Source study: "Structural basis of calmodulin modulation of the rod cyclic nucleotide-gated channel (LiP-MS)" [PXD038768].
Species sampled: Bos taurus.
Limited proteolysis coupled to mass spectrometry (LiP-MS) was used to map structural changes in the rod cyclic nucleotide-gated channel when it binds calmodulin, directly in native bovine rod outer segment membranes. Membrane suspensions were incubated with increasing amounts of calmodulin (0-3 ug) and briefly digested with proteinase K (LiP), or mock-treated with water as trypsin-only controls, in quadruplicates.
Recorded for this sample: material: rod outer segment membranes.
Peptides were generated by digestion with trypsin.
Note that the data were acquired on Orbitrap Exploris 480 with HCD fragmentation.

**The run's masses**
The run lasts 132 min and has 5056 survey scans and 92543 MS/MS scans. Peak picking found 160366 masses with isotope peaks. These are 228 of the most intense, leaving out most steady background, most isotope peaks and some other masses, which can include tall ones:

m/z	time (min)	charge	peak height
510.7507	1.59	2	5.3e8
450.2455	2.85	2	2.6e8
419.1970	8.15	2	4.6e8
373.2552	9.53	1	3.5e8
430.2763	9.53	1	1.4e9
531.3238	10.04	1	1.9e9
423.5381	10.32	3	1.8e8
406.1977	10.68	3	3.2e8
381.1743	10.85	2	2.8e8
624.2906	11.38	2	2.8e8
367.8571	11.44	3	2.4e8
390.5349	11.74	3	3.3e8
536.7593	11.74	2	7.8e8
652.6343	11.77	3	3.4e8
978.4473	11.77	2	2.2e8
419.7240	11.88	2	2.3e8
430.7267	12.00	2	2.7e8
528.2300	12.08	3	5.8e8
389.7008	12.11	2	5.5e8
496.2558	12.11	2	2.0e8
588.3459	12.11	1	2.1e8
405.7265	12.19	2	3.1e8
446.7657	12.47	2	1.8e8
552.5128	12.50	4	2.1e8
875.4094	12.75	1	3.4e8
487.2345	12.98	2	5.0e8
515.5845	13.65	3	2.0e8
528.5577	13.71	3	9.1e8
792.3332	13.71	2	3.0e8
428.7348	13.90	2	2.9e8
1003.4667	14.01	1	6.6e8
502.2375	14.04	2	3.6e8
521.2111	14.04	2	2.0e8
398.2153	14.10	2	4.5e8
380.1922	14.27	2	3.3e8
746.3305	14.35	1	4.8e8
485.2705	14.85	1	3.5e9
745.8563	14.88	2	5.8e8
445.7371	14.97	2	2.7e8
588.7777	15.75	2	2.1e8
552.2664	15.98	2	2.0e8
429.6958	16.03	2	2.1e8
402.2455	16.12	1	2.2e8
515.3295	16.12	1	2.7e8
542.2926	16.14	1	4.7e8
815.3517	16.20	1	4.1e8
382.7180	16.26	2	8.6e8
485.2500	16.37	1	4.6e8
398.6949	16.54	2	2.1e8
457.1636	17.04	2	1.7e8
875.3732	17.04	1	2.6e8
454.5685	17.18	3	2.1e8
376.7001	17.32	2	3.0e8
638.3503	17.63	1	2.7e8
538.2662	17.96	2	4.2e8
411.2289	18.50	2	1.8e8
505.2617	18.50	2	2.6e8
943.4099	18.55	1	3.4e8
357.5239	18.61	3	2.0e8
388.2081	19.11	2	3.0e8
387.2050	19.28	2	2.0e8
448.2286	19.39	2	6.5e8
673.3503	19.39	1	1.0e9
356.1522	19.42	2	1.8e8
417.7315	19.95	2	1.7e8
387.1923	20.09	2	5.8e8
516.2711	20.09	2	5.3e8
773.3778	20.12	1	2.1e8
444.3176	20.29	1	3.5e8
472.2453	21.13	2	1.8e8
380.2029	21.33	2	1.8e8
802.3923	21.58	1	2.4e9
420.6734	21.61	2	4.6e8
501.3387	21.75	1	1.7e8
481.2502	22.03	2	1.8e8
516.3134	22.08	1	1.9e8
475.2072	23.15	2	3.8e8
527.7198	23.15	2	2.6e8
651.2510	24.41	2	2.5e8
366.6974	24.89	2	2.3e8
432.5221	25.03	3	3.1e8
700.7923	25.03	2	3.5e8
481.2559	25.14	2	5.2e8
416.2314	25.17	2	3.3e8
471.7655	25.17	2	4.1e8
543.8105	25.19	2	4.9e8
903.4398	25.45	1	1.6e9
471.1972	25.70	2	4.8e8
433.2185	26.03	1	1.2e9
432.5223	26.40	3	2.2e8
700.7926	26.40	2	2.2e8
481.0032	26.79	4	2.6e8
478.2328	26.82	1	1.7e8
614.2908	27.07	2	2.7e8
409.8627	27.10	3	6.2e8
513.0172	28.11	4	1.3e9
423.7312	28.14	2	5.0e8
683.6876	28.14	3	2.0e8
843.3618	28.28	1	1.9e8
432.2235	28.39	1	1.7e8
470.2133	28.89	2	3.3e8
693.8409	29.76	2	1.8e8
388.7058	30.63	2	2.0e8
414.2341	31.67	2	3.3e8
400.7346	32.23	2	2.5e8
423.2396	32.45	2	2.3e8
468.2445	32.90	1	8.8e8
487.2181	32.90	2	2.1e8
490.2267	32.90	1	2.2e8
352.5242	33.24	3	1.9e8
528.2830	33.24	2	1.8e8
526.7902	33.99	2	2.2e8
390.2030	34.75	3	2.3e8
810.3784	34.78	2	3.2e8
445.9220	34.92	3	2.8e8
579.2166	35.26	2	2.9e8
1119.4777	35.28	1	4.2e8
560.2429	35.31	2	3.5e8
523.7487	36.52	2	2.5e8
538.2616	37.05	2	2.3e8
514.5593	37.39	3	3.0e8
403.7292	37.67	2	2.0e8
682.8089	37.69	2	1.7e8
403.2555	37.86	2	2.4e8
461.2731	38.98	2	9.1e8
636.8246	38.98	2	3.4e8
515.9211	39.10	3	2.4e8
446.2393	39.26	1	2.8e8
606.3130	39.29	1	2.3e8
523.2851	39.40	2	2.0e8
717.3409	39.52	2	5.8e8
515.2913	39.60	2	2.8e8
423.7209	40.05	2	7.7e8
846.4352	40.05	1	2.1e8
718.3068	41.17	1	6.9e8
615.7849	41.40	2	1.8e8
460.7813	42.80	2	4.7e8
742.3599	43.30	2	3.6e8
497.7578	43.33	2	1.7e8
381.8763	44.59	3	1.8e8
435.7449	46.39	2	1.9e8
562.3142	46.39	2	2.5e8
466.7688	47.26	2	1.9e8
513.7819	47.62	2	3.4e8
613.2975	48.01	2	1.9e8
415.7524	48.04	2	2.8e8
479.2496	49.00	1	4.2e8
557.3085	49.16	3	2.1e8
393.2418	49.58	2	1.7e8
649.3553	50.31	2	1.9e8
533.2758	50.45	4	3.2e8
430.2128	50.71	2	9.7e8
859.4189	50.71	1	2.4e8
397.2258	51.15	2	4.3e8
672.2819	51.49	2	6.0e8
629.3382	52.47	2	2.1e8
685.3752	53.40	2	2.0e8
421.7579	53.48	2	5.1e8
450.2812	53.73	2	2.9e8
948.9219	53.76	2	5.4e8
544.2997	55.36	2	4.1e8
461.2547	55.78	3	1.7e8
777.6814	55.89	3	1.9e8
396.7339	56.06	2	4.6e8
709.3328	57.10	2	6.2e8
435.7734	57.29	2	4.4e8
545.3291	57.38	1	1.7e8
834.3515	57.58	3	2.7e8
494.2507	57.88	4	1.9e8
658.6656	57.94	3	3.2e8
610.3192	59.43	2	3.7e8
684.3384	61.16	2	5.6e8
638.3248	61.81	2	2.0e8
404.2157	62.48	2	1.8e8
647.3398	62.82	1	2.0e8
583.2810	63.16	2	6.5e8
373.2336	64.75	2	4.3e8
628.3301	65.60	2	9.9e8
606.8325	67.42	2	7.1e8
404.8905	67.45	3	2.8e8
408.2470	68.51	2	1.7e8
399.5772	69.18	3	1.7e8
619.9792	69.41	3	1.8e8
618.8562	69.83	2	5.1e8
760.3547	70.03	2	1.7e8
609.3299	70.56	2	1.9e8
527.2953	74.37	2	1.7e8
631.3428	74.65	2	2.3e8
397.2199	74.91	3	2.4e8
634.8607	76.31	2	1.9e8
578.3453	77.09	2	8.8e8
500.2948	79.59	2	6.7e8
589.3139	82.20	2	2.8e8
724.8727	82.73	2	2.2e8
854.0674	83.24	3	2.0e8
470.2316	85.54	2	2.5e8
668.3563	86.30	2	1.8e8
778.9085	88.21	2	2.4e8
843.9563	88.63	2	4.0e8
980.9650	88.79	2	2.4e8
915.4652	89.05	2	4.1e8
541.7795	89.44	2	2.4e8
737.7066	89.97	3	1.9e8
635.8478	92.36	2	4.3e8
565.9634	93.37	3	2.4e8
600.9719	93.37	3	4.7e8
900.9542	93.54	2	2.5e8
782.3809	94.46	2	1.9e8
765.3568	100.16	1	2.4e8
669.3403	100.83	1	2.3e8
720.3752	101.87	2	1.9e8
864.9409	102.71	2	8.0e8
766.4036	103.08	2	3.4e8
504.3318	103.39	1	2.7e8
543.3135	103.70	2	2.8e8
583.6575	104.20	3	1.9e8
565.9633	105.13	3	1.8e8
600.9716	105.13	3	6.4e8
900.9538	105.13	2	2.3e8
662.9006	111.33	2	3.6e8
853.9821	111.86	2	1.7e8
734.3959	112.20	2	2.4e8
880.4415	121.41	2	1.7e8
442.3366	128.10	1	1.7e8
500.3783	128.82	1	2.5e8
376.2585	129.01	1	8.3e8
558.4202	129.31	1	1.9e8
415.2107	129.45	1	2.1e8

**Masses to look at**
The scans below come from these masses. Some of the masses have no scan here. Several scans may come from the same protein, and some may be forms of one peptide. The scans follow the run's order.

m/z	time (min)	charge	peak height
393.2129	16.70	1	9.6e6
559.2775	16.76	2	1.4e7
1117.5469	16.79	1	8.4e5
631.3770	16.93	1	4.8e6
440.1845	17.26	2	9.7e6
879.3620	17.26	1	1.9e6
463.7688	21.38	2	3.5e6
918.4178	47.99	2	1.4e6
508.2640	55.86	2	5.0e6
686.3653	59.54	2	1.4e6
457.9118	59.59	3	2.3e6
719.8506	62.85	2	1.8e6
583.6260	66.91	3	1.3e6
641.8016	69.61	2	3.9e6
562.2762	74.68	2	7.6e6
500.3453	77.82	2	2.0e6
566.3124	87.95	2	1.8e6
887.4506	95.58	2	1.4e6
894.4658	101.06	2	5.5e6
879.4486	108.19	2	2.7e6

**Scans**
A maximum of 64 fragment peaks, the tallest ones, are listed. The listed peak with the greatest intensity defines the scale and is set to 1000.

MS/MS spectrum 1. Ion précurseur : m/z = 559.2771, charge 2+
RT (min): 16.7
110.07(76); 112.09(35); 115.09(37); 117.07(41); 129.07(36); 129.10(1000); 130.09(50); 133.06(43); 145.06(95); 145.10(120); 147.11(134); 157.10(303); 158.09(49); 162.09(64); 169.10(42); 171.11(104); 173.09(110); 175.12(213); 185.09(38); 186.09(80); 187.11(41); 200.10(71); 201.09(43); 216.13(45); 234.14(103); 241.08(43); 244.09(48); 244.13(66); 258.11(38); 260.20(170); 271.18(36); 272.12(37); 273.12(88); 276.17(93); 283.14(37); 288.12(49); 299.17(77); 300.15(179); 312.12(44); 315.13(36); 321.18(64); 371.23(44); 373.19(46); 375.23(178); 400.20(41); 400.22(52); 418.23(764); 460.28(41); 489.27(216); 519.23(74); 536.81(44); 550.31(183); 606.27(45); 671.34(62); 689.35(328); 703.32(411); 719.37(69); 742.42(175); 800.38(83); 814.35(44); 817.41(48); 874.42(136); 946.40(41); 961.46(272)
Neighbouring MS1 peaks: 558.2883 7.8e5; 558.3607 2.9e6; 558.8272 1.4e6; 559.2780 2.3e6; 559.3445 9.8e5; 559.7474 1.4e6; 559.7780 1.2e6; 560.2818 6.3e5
Peptide: GVSGQEAAPSSK 99%
Source protein: Rhodopsin kinase GRK1 (GRK1, P28327)
Fragment ions:
ion	m/z
a2	129.10
y4	418.23
y7	689.35
b2	157.10
y10	961.46
y5	489.27
y9	874.42
y1	147.11
internal EA-28	173.09
y2	234.14
internal SG	145.06
internal SGQ	273.12
y8-17	800.38
internal GQ	186.09
b3	244.13
y3	321.18
y7-18	671.34
y4-18	400.22
y1-17	130.09
internal GQ-28	158.09
y8	817.41
a3	216.13
internal EA	201.09
internal AP	169.10
y8-18^2+	400.20
internal VS	187.11
internal SG-28	117.07
internal QE	258.11
internal PS	185.09
b4-18	283.14
internal EAA	272.12
internal GQE	315.13

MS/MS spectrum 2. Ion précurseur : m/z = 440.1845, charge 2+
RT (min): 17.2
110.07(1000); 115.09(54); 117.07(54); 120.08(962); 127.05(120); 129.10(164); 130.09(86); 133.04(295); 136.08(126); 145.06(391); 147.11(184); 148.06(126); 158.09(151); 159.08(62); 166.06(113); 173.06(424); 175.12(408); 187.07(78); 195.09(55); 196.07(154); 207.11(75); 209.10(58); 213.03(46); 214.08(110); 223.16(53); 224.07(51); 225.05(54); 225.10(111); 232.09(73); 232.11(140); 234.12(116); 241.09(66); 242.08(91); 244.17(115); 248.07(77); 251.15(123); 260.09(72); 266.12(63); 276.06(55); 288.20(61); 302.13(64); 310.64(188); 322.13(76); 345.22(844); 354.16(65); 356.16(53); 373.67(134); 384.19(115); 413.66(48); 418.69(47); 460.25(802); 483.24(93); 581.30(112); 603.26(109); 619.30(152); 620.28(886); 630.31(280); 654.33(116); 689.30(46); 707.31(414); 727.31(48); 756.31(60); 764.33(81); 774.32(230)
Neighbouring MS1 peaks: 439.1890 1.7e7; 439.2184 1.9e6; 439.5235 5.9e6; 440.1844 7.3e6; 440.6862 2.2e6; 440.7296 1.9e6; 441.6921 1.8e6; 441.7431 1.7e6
Peptide: DGSC(+57.02)DGLR 99%
Source protein: Rhodopsin kinase GRK1 (GRK1, P28327)
Fragment ions:
ion	m/z
y5	620.28
y3	345.22
y4	460.25
b2	173.06
y6	707.31
y1	175.12
a2	145.06
immonium C(cam)	133.04
y5^2+	310.64
y1-17	158.09
y7-18^2+	373.67
y5-17	603.26
b3-18	242.08
y7	764.33
internal SC(+57.02)	248.07
a3	232.09
b3	260.09
y6^2+	354.16
y5-17^2+	302.13
y2	288.20
internal C(+57.02)D	276.06
y6-18	689.30

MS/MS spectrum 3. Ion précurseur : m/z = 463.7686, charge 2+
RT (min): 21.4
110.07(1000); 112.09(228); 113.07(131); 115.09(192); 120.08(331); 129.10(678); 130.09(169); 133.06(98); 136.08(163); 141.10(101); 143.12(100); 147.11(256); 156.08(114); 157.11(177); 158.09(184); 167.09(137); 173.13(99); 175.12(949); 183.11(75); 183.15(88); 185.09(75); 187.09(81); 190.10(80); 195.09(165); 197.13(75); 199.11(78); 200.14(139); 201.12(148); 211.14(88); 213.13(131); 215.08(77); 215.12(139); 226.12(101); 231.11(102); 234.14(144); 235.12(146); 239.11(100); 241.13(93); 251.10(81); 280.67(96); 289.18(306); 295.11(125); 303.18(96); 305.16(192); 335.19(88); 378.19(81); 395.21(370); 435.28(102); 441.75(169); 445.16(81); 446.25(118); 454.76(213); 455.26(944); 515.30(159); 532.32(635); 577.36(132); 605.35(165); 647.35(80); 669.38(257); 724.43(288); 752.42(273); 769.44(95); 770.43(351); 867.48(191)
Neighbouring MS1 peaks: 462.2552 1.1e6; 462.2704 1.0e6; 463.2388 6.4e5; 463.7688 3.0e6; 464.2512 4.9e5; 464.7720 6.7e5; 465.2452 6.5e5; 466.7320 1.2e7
Peptide: RTHPLFR 99%
Source protein: Rhodopsin kinase GRK1 (GRK1, P28327)
Fragment ions:
ion	m/z
immonium H	110.07
y1	175.12
precursor-17^2+	455.26
y4	532.32
b3	395.21
y6	770.43
immonium F	120.08
a6	724.43
b6	752.42
y5	669.38
immonium R-17	112.09
precursor-18^2+	454.76
y2-17	305.16
y1-17	158.09
y1-18	157.11
b5	605.35
y4-17	515.30
internal HP	235.12
a5	577.36
internal TH	239.11
b5^2+	303.18
b2-17	241.13
internal PL	211.14
internal PL-28	183.15
y5^2+	335.19
b3-17	378.19

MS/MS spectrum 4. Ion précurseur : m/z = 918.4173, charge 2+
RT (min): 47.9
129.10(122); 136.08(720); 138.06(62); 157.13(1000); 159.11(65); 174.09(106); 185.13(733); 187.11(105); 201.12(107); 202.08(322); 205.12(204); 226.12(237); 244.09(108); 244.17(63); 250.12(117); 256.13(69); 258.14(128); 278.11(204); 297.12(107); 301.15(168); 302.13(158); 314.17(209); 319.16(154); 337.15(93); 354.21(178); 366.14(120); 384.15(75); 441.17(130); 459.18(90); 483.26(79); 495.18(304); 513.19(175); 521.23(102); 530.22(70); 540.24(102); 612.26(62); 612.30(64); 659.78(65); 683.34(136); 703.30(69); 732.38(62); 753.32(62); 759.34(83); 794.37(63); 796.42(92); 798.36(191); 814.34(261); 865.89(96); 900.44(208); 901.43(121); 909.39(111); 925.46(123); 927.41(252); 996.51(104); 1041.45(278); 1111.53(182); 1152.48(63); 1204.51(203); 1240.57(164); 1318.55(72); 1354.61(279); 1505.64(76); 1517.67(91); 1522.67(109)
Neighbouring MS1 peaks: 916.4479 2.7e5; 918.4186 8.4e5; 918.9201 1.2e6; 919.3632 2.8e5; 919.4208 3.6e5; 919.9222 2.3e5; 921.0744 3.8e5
Peptide: AIEPQKEEADENYNSV 99%
Source protein: Syntaxin-4 (STX4, Q3SWZ3)
Fragment ions:
ion	m/z
a2	157.13
b2	185.13
immonium Y	136.08
internal NS	202.08
b12	1354.61
internal PQ	226.12
b3	314.17
internal NY	278.11
y2	205.12
b10	1111.53
internal PQK	354.21
y3-18	301.15
b11	1240.57
y3-17	302.13
y3	319.16
internal PQKEEA	683.34
internal KE	258.14
b8	925.46
internal NY-28	250.12
y13	1522.67
internal EN	244.09
internal NS-28	174.09
y2-18	187.11
b9	996.51
b7	796.42
b13	1517.67
b13^2+	759.34
internal EPQK	483.26
y13-17	1505.64
internal PQKEE	612.30
y13-17^2+	753.32

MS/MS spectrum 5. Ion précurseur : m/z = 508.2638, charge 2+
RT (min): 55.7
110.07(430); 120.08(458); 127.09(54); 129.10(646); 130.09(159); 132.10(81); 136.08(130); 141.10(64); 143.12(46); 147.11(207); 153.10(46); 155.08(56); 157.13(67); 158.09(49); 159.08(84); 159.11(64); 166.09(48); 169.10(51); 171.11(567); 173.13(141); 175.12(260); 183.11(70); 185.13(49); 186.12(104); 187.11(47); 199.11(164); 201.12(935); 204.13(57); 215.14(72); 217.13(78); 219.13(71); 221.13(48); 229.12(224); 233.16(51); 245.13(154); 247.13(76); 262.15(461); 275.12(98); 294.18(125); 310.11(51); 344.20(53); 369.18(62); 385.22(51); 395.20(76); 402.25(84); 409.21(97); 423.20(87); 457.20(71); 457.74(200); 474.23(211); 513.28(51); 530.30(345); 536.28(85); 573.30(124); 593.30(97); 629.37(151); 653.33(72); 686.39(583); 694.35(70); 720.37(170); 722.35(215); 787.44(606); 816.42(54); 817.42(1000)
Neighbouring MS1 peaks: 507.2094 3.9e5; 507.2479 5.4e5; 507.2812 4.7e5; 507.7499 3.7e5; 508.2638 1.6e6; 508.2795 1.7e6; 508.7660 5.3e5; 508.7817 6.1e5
Peptide: TPPFVPDSR 99%
Source protein: Rhodopsin kinase GRK1 (GRK1, P28327)
Fragment ions:
ion	m/z
y7	817.42
a2	171.11
y2	262.15
immonium F	120.08
y1	175.12
y4	474.23
y8^2+	457.74
y6	720.37
b2	199.11
y5	573.30
y7^2+	409.21
internal PPFVPD	653.33
y4-17	457.20
internal PFV	344.20
y1-17	158.09

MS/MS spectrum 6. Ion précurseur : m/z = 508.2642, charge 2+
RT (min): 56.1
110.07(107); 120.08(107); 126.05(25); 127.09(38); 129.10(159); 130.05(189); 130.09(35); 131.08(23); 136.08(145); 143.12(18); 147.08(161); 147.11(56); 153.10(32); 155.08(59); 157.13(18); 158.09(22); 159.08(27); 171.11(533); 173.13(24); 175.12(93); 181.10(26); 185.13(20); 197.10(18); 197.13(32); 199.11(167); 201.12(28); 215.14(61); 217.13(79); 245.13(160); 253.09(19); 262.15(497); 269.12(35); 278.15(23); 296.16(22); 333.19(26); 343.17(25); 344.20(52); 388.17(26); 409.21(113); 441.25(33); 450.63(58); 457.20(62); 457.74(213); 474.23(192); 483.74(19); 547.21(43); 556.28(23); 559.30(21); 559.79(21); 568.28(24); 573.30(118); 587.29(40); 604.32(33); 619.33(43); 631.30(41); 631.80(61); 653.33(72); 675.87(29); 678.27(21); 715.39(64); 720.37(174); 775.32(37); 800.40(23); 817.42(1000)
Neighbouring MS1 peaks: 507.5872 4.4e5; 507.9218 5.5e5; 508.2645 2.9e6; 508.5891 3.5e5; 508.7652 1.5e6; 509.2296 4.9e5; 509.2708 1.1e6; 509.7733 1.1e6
Same precursor as scan 5 and at about the same time. Shared peaks include that scan's y1, y2, y4, y5, y6, y7, y7^2+ and y8^2+.
Peptide: TPPFVPDSR 99%
Source protein: Rhodopsin kinase GRK1 (GRK1, P28327)
Fragment ions:
ion	m/z
y7	817.42
a2	171.11
y2	262.15
y8^2+	457.74
y4	474.23
y6	720.37
b2	199.11
internal PF	245.13
y5	573.30
y7^2+	409.21
immonium F	120.08
y1	175.12
internal PF-28	217.13
internal PPFVPD	653.33
y4-17	457.20
internal PFV	344.20
internal PPFV	441.25
internal VP	197.13
b2-18	181.10
y7-17	800.40
y5-17	556.28
b3-18	278.15
y1-17	158.09
b3	296.16

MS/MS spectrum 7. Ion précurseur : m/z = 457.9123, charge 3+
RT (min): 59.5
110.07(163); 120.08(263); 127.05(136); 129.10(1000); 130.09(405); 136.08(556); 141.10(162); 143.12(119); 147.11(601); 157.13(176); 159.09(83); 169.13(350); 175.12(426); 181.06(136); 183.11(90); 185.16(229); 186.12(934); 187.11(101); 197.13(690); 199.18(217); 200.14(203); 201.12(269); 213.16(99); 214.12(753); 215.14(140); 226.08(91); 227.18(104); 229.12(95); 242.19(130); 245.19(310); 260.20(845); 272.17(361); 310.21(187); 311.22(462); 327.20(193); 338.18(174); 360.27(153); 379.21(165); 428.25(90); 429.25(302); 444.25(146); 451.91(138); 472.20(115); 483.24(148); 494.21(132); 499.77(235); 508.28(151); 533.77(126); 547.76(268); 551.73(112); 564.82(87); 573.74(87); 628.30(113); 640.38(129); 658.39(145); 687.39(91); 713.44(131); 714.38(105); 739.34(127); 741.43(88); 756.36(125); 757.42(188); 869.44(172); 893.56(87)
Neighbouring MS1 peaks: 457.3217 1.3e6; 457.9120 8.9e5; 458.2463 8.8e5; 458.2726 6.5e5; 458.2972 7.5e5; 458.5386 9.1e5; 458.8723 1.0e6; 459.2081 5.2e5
Peptide: QDLQNLRDEIK 99%
Source protein: Syntaxin-4 (STX4, Q3SWZ3)
Fragment ions:
ion	m/z
y1-18	129.10
y2	260.20
y1	147.11
y1-17	130.09
b9-18^2+	547.76
y8-17^2+	499.77
y8^2+	508.28
b8-18^2+	483.24
y7^2+	444.25
precursor-18^3+	451.91
y2-18	242.19
b2-18	226.08
y9^2+	564.82

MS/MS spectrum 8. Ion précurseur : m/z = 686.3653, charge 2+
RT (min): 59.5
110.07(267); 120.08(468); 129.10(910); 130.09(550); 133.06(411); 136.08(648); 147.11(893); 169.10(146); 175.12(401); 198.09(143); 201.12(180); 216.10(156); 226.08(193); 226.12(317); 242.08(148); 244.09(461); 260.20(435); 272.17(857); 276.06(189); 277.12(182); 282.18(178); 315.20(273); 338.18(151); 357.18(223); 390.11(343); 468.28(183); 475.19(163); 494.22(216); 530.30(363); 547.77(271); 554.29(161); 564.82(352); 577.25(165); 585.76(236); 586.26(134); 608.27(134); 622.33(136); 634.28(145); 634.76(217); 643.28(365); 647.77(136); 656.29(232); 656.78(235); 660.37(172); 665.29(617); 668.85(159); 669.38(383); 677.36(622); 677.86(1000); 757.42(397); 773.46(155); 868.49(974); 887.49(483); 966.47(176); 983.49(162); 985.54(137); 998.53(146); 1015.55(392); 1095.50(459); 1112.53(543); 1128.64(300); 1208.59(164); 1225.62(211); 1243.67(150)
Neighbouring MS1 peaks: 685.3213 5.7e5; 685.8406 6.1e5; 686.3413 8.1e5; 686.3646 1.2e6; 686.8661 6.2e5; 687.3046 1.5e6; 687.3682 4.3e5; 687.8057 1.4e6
Same neutral mass as scan 7, in a different charge state and at about the same time. Recurring here: that scan's y1, y2 and y9^2+.
Peptide: QDLQNLRDEIK 99%
Source protein: Syntaxin-4 (STX4, Q3SWZ3)
Fragment ions:
ion	m/z
precursor-17^2+	677.86
y1-18	129.10
y1	147.11
precursor-18^2+	677.36
y1-17	130.09
b9	1112.53
y7	887.49
b2	244.09
y2	260.20
y8	1015.55
y9^2+	564.82
y9	1128.64
b9-18^2+	547.77
b3	357.18
b10	1225.62
b2-18	226.08
b8-17	966.47
y5	660.37
b10-17	1208.59
b8	983.49
a2	216.10
y6	773.46
y10	1243.67
y8-17	998.53
y10^2+	622.33

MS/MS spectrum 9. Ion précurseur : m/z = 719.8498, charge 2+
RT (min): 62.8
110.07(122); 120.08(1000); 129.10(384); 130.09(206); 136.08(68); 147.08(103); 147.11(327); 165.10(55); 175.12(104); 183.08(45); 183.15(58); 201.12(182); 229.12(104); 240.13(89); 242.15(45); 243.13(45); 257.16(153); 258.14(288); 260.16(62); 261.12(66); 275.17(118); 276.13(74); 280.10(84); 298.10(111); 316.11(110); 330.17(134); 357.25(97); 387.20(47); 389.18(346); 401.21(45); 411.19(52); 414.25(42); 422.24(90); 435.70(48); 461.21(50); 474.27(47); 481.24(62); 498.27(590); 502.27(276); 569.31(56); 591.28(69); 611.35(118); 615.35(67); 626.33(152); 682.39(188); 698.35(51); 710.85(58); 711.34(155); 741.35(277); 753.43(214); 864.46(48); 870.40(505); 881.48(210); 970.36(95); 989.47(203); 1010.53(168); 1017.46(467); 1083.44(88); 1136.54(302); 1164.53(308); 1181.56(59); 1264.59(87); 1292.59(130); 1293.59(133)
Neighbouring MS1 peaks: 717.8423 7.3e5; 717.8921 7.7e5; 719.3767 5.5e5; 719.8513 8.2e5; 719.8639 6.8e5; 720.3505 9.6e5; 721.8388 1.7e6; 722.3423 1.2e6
Peptide: RLGSPDDEFFQK 99%
Source protein: Syntaxin-4 (STX4, Q3SWZ3)
Fragment ions:
ion	m/z
immonium F	120.08
b8	870.40
b9	1017.46
y1-18	129.10
y1	147.11
b10	1164.53
a10	1136.54
y2-17	258.14
b7	741.35
y1-17	130.09
a9	989.47
precursor-17^2+	711.34
y2-18	257.16
b6	626.33
b11 iso1	1293.59
b11	1292.59
y2	275.17
y3	422.24
y11-18	1264.59
internal FQ	276.13
precursor-18^2+	710.85
y4	569.31
y5	698.35
b8^2+	435.70
b4	414.25

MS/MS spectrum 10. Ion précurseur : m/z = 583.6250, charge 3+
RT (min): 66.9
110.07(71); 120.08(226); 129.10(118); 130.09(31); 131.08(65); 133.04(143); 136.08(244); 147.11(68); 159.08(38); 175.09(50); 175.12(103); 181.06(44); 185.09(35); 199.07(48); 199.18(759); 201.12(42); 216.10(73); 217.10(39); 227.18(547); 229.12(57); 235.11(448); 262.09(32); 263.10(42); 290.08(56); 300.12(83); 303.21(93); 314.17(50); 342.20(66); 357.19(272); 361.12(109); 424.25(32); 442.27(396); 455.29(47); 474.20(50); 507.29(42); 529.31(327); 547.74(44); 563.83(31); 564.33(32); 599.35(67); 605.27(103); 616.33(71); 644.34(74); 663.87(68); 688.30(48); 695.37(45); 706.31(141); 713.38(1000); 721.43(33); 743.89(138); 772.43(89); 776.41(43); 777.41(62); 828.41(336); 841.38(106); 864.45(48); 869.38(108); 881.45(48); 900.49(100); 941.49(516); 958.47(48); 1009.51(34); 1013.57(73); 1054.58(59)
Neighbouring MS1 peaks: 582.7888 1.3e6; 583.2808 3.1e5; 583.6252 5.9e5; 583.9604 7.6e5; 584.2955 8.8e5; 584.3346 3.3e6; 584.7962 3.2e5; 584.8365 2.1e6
Peptide: DFC(+57.02)EALLQKDPEKR 99%
Source protein: Rhodopsin kinase GRK1 (GRK1, P28327)
Fragment ions:
ion	m/z
a2	235.11
y4	529.31
immonium F	120.08
immonium C(cam)	133.04
y12^2+	743.89
internal C(+57.02)EA	361.12
y1	175.12
y7	900.49
y2	303.21
y6	772.43
y5	644.34
y8	1013.57
y11^2+	663.87
y10^2+	599.35
internal C(+57.02)EAL	474.20
internal EAL	314.17
y8^2+	507.29
b2	263.10
y9^2+ iso1	564.33
y9^2+	563.83
Probably co-isolated: LLLDPSSPPTK, charge 2, m/z 584.34; its peaks: y1 147.11, b2 227.18, y4 442.27, b4 455.29, y6 616.33, y7 713.38, y8 828.41, y9 941.49, y10 1054.58

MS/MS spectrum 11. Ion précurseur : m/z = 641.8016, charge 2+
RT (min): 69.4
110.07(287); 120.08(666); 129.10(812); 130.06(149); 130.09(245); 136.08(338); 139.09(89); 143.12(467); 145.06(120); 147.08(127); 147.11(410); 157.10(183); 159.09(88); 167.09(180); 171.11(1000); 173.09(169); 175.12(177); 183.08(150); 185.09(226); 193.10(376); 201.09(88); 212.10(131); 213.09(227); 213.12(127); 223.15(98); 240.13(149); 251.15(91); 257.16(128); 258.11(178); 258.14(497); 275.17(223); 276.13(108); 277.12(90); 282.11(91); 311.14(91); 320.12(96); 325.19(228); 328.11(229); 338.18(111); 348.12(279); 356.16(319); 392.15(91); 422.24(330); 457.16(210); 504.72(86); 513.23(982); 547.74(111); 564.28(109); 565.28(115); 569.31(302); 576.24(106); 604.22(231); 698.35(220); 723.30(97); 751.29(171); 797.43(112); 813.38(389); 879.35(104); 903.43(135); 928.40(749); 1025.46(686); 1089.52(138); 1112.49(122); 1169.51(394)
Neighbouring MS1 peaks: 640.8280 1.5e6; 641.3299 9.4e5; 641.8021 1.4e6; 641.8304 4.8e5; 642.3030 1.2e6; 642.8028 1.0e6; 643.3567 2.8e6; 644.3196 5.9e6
Relative to scan 9, the neutral mass is about 156.10 Da lighter. The peaks in common include that scan's y1, y2, y3, y4 and y5. Moved by the same mass: that scan's b4 to 258.14 (b3 here).
Peptide: LGSPDDEFFQK 99%
Source protein: Syntaxin-4 (STX4, Q3SWZ3)
Fragment ions:
ion	m/z
b2	171.11
y8^2+	513.23
y1-18	129.10
y7	928.40
y8	1025.46
immonium F	120.08
b3	258.14
a2	143.12
y1	147.11
y10	1169.51
y6	813.38
y3	422.24
y4	569.31
y1-17	130.09
internal PDDEF	604.22
internal PDD	328.11
internal PD	213.09
internal SP	185.09
y2	275.17
y5	698.35
internal PDDE	457.16
internal SP-28	157.10
internal PDDEFF	751.29
b3-18	240.13
y2-18	257.16
y9	1112.49
internal GS	145.06
y9-18^2+	547.74
internal FQ	276.13
internal DEF	392.15
internal EF	277.12
y8-17^2+	504.72

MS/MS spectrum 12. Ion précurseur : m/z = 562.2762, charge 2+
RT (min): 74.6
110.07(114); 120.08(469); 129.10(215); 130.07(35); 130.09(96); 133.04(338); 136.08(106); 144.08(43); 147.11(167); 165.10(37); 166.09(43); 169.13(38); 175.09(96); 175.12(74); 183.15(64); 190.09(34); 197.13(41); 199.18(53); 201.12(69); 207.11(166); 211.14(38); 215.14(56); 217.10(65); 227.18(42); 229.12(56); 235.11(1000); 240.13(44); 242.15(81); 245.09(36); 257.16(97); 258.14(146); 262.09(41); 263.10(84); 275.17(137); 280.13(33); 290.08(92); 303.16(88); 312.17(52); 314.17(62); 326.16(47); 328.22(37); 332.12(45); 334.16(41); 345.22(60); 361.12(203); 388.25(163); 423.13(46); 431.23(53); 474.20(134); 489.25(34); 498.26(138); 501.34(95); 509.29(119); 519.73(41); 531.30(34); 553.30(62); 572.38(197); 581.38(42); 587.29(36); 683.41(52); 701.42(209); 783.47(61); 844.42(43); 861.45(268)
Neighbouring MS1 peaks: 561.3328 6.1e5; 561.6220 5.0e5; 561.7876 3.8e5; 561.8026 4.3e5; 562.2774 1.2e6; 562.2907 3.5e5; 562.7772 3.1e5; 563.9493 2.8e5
Against scan 10, this peptide measures about 625.32 Da lighter. Recurring here: that scan's b2. Moved by the same mass, divided by the ion's charge: scan 10's y6 to 147.11 (y1 here), y7 to 275.17 (y2 here), y8 to 388.25 (y3 here), y12^2+ to 431.23 (y7^2+ here).
Peptide: DFC(+57.02)EALLQK 99%
Source protein: Rhodopsin kinase GRK1 (GRK1, P28327)
Fragment ions:
ion	m/z
a2	235.11
immonium F	120.08
immonium C(cam)	133.04
y7	861.45
y1-18	129.10
y6	701.42
internal C(+57.02)EA	361.12
y5	572.38
y1	147.11
y3	388.25
y2-17	258.14
y2	275.17
internal C(+57.02)EAL	474.20
y2-18	257.16
y1-17	130.09
y4	501.34
internal C(+57.02)E	290.08
b2	263.10
internal LQ	242.15
internal EAL	314.17
y7^2+	431.23
internal LL-28	199.18
y6-18	683.41
b3	423.13
y7-17	844.42
internal LL	227.18
internal C(+57.02)E-28	262.09
b2-18	245.09

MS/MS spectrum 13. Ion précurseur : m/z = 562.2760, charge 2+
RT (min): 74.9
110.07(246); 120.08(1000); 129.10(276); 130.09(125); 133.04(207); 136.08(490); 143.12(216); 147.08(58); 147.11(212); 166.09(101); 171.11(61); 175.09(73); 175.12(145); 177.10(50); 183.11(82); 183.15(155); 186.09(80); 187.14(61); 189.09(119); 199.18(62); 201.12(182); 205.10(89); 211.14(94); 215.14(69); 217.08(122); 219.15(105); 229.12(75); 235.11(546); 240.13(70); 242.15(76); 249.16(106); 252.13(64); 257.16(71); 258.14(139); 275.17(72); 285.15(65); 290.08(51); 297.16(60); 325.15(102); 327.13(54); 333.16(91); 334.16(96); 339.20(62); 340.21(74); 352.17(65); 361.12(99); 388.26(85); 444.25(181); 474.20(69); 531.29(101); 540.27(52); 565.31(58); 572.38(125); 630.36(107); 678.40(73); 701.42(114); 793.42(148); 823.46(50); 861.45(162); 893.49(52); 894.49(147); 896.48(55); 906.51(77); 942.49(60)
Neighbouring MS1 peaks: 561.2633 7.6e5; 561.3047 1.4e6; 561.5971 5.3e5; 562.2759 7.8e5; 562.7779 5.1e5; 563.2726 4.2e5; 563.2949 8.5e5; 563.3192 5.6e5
The same precursor as scan 12 and at about the same time. The peaks in common include scan 12's y1, y2, y3, y5, y6 and y7.
Peptide: DFC(+57.02)EALLQK 99%
Source protein: Rhodopsin kinase GRK1 (GRK1, P28327)
Fragment ions:
ion	m/z
immonium F	120.08
a2	235.11
y1-18	129.10
y1	147.11
immonium C(cam)	133.04
y7	861.45
y2-17	258.14
y5	572.38
y1-17	130.09
y6	701.42
internal C(+57.02)EA	361.12
y3	388.26
y2	275.17
y2-18	257.16
internal C(+57.02)EAL	474.20
Probably co-isolated: SEIDLYNIR, charge 2, m/z 561.79; its peaks: y1 175.12, b2 217.08, y4 565.31, y5 678.40, y6 793.42, y7 906.51

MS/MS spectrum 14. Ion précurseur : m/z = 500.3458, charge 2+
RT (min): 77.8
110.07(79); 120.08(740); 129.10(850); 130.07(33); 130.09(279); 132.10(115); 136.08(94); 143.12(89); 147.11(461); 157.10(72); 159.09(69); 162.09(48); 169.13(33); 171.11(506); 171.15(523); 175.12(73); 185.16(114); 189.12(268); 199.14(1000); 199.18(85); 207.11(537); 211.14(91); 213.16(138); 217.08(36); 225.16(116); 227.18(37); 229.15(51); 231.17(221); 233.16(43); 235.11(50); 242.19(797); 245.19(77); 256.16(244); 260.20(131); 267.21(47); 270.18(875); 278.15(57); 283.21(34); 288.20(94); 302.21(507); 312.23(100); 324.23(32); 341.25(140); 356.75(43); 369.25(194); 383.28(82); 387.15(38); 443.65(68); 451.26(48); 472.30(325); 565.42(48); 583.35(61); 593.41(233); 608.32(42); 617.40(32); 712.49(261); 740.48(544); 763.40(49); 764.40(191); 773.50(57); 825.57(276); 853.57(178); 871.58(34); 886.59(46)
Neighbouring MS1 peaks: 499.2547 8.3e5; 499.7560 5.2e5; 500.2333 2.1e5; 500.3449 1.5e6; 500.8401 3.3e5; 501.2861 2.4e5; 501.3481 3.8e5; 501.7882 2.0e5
Peptide: unknown

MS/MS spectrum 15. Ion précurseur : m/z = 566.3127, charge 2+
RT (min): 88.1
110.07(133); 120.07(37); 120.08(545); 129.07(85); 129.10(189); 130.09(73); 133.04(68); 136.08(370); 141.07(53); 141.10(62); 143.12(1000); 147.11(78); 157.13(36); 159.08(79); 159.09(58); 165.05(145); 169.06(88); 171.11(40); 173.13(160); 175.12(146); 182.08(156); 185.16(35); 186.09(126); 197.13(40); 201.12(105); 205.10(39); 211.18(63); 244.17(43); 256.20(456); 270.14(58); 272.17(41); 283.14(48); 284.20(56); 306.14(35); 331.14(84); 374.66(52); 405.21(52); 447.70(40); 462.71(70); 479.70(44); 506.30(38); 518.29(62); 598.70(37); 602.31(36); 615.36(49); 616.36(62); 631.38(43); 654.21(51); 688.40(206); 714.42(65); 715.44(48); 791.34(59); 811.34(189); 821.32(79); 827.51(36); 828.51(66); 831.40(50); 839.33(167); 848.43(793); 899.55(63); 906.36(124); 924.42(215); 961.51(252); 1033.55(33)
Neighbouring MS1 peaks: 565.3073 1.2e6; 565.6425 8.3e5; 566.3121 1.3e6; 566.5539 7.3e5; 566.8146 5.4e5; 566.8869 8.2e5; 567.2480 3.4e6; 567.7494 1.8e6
Peptide: (+57.02)-LLC(+57.02)GLLTER 85%; anything else 15%
Source protein: Macrophage migration inhibitory factor (MIF, P80177)
Fragment ions:
ion	m/z
a1	143.12
y7	848.43
a2	256.20
y8	961.51
y6	688.40
y1	175.12
internal LC(+57.02)G	331.14
immonium C(cam)	133.04
y4	518.29
b2	284.20
y3	405.21
y7-17	831.40
y5	631.38
b1	171.11

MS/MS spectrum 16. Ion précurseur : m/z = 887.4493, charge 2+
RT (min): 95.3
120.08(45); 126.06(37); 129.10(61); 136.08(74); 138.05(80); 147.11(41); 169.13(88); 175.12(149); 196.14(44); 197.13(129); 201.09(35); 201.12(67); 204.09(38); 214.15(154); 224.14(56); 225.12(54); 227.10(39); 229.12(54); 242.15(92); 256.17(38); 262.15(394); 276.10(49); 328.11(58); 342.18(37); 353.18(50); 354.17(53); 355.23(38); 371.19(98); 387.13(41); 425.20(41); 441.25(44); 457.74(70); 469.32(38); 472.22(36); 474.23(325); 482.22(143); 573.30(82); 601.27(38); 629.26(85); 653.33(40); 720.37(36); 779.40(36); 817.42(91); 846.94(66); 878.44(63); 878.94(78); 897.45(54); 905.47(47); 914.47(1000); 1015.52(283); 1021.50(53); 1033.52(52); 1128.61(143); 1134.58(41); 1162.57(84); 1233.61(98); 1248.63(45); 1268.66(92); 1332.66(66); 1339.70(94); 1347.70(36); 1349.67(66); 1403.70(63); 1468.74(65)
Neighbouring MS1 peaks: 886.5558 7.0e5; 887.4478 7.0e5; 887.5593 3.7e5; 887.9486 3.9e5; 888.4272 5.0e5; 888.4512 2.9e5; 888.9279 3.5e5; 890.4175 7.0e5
Against scan 6, the neutral mass is about 758.37 Da heavier. Shared peaks include that scan's y1, y2, y4, y5, y6, y7 and y8^2+.
Peptide: QLEAGM(+15.99)LTPPFVPDSR 99%
Source protein: Rhodopsin kinase GRK1 (GRK1, P28327)
Fragment ions:
ion	m/z
y8	914.47
y2	262.15
y4	474.23
y9	1015.52
a2	214.15
y1	175.12
b5-17	482.22
y10	1128.61
internal VP	197.13
b3	371.19
y13-64	1339.70
y12-64	1268.66
b2	242.15
y7	817.42
internal VP-28	169.13
b6-17	629.26
y5	573.30
precursor-17^2+	878.94
y8^2+	457.74
y12	1332.66
y14-64	1468.74
y13	1403.70
precursor-18^2+	878.44
b2-18	224.14
b2-17	225.12
y8-17	897.45
b3-17	354.17
b3-18	353.18
internal AGM(+15.99)	276.10
immonium F	120.08
internal PPFV	441.25
b4-17	425.20
internal PPFVPD	653.33
internal PPF	342.18
y6	720.37
internal EA	201.09
Probably co-isolated: DLAQLAEQSSTAAELAR, charge 2, m/z 887.45; its peaks: b2 229.12, y9 905.47, y10 1033.52, y11 1162.57, y12 1233.61

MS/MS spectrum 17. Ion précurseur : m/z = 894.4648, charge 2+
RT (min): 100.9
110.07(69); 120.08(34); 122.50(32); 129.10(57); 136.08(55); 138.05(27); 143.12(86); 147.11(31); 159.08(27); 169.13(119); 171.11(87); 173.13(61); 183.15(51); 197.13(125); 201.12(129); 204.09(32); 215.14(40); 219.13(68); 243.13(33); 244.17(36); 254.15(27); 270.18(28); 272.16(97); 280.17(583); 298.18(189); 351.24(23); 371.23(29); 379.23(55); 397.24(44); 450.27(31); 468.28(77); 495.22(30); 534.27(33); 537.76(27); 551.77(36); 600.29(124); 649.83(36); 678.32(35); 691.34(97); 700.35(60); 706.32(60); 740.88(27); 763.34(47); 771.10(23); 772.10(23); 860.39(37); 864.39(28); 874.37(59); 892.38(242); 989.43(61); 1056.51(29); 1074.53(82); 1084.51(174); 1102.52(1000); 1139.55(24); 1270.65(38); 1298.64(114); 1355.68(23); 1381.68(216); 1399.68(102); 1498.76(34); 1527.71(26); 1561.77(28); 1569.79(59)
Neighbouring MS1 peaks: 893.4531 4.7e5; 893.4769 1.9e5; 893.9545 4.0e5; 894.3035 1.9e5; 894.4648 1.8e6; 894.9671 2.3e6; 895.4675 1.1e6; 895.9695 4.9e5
Peptide: none found

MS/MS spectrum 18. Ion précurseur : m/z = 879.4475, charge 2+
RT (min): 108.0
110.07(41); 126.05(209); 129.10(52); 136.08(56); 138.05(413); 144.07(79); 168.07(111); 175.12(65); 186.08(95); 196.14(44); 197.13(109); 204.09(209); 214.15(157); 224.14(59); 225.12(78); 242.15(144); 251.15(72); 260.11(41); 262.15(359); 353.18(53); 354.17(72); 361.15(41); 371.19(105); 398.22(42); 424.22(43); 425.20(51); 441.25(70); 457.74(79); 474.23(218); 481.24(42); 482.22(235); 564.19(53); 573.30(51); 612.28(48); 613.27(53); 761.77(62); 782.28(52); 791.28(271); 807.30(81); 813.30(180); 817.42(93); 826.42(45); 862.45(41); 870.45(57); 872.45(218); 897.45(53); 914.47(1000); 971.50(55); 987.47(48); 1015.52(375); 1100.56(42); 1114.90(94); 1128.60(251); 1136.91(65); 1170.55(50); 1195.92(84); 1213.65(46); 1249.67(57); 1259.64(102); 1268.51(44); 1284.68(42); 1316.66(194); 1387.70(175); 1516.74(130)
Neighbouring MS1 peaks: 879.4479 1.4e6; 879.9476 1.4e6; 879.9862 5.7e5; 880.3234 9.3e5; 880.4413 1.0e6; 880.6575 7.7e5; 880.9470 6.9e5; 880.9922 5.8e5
Relative to scan 16, the neutral mass is about 16.00 Da lighter. The peaks in common include that scan's y2, y4, y5, y7, y8, y8^2+, y9 and y10. Moved by the same mass: that scan's y12 to 1316.66, y13 to 1387.70.
Peptide: QLEAGMLTPPFVPDSR 99%
Source protein: Rhodopsin kinase GRK1 (GRK1, P28327)
Fragment ions:
ion	m/z
y8	914.47
y9	1015.52
y2	262.15
y10	1128.60
b5-17	482.22
y4	474.23
y12	1316.66
y13	1387.70
a2	214.15
b2	242.15
y14	1516.74
internal VP	197.13
b3	371.19
y11	1259.64
y7	817.42
y8^2+	457.74
b2-17	225.12
b3-17	354.17
internal PPFV	441.25
y1	175.12
b2-18	224.14
precursor-18^2+	870.45
y8-17	897.45
b6-17	613.27
b3-18	353.18
y5	573.30
b4-17	425.20
b6-18	612.28
b8-18	826.42
b4-18	424.22
b5-18	481.24
internal AGM	260.11

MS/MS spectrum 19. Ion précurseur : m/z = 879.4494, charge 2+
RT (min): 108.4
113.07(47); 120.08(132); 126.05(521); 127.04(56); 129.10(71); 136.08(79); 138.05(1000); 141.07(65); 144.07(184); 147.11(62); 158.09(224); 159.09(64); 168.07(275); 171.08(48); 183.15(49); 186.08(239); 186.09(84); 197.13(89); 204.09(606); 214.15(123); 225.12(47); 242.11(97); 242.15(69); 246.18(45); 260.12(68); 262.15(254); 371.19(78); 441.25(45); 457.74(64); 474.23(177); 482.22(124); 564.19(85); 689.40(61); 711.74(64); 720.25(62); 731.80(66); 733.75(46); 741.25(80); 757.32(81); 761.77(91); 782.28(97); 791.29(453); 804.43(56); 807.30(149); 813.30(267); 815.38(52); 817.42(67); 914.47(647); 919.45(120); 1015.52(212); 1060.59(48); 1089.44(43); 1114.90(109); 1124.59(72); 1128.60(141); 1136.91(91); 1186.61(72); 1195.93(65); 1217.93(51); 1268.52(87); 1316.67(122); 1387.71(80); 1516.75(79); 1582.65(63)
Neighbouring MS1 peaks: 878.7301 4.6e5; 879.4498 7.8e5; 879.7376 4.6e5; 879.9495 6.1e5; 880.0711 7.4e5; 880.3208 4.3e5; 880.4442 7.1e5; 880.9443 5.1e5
Same precursor as scan 18 and at about the same time. Shared peaks include scan 18's y7, y8, y8^2+, y9, y10, y12, y13 and y14.
Peptide: QLEAGMLTPPFVPDSR 99%
Source protein: Rhodopsin kinase GRK1 (GRK1, P28327)
Fragment ions:
ion	m/z
y8	914.47
y2	262.15
y1-17	158.09
y9	1015.52
y4	474.23
y10	1128.60
immonium F	120.08
b5-17	482.22
a2	214.15
y12	1316.67
y13	1387.71
y14	1516.75
b3	371.19
b2	242.15
y7	817.42
y8^2+	457.74
b2-17	225.12
internal PPFV	441.25

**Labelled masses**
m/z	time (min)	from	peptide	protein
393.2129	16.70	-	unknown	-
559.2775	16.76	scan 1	GVSGQEAAPSSK	GRK1
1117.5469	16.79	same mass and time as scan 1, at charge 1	GVSGQEAAPSSK	GRK1
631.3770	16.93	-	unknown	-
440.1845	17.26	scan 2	DGSC(+57.02)DGLR	GRK1
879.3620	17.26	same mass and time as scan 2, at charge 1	DGSC(+57.02)DGLR	GRK1
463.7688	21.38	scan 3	RTHPLFR	GRK1
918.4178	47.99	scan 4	AIEPQKEEADENYNSV	STX4
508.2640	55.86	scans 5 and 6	TPPFVPDSR	GRK1
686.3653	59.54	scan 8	QDLQNLRDEIK	STX4
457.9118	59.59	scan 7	QDLQNLRDEIK	STX4
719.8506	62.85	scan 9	RLGSPDDEFFQK	STX4
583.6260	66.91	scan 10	DFC(+57.02)EALLQKDPEKR	GRK1
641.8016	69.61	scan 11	LGSPDDEFFQK	STX4
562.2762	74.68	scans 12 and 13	DFC(+57.02)EALLQK	GRK1
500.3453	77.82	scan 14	unknown	-
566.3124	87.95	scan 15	(+57.02)-LLC(+57.02)GLLTER	MIF
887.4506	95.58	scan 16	QLEAGM(+15.99)LTPPFVPDSR	GRK1
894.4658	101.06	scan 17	unknown	-
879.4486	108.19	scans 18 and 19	QLEAGMLTPPFVPDSR	GRK1

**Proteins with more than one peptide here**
- Scans 1, 2, 3, 5, 6, 10, 12, 13, 16, 18 and 19: 7 peptides of Rhodopsin kinase GRK1 (GRK1, P28327). These scans cover residues 422-435, 440-453, 459-474 and 543-554 of its 561 residues.
- Scans 4, 7, 8, 9 and 11: 4 peptides of Syntaxin-4 (STX4, Q3SWZ3). These scans cover residues 33-44, 81-91 and 103-118 of its 297 residues.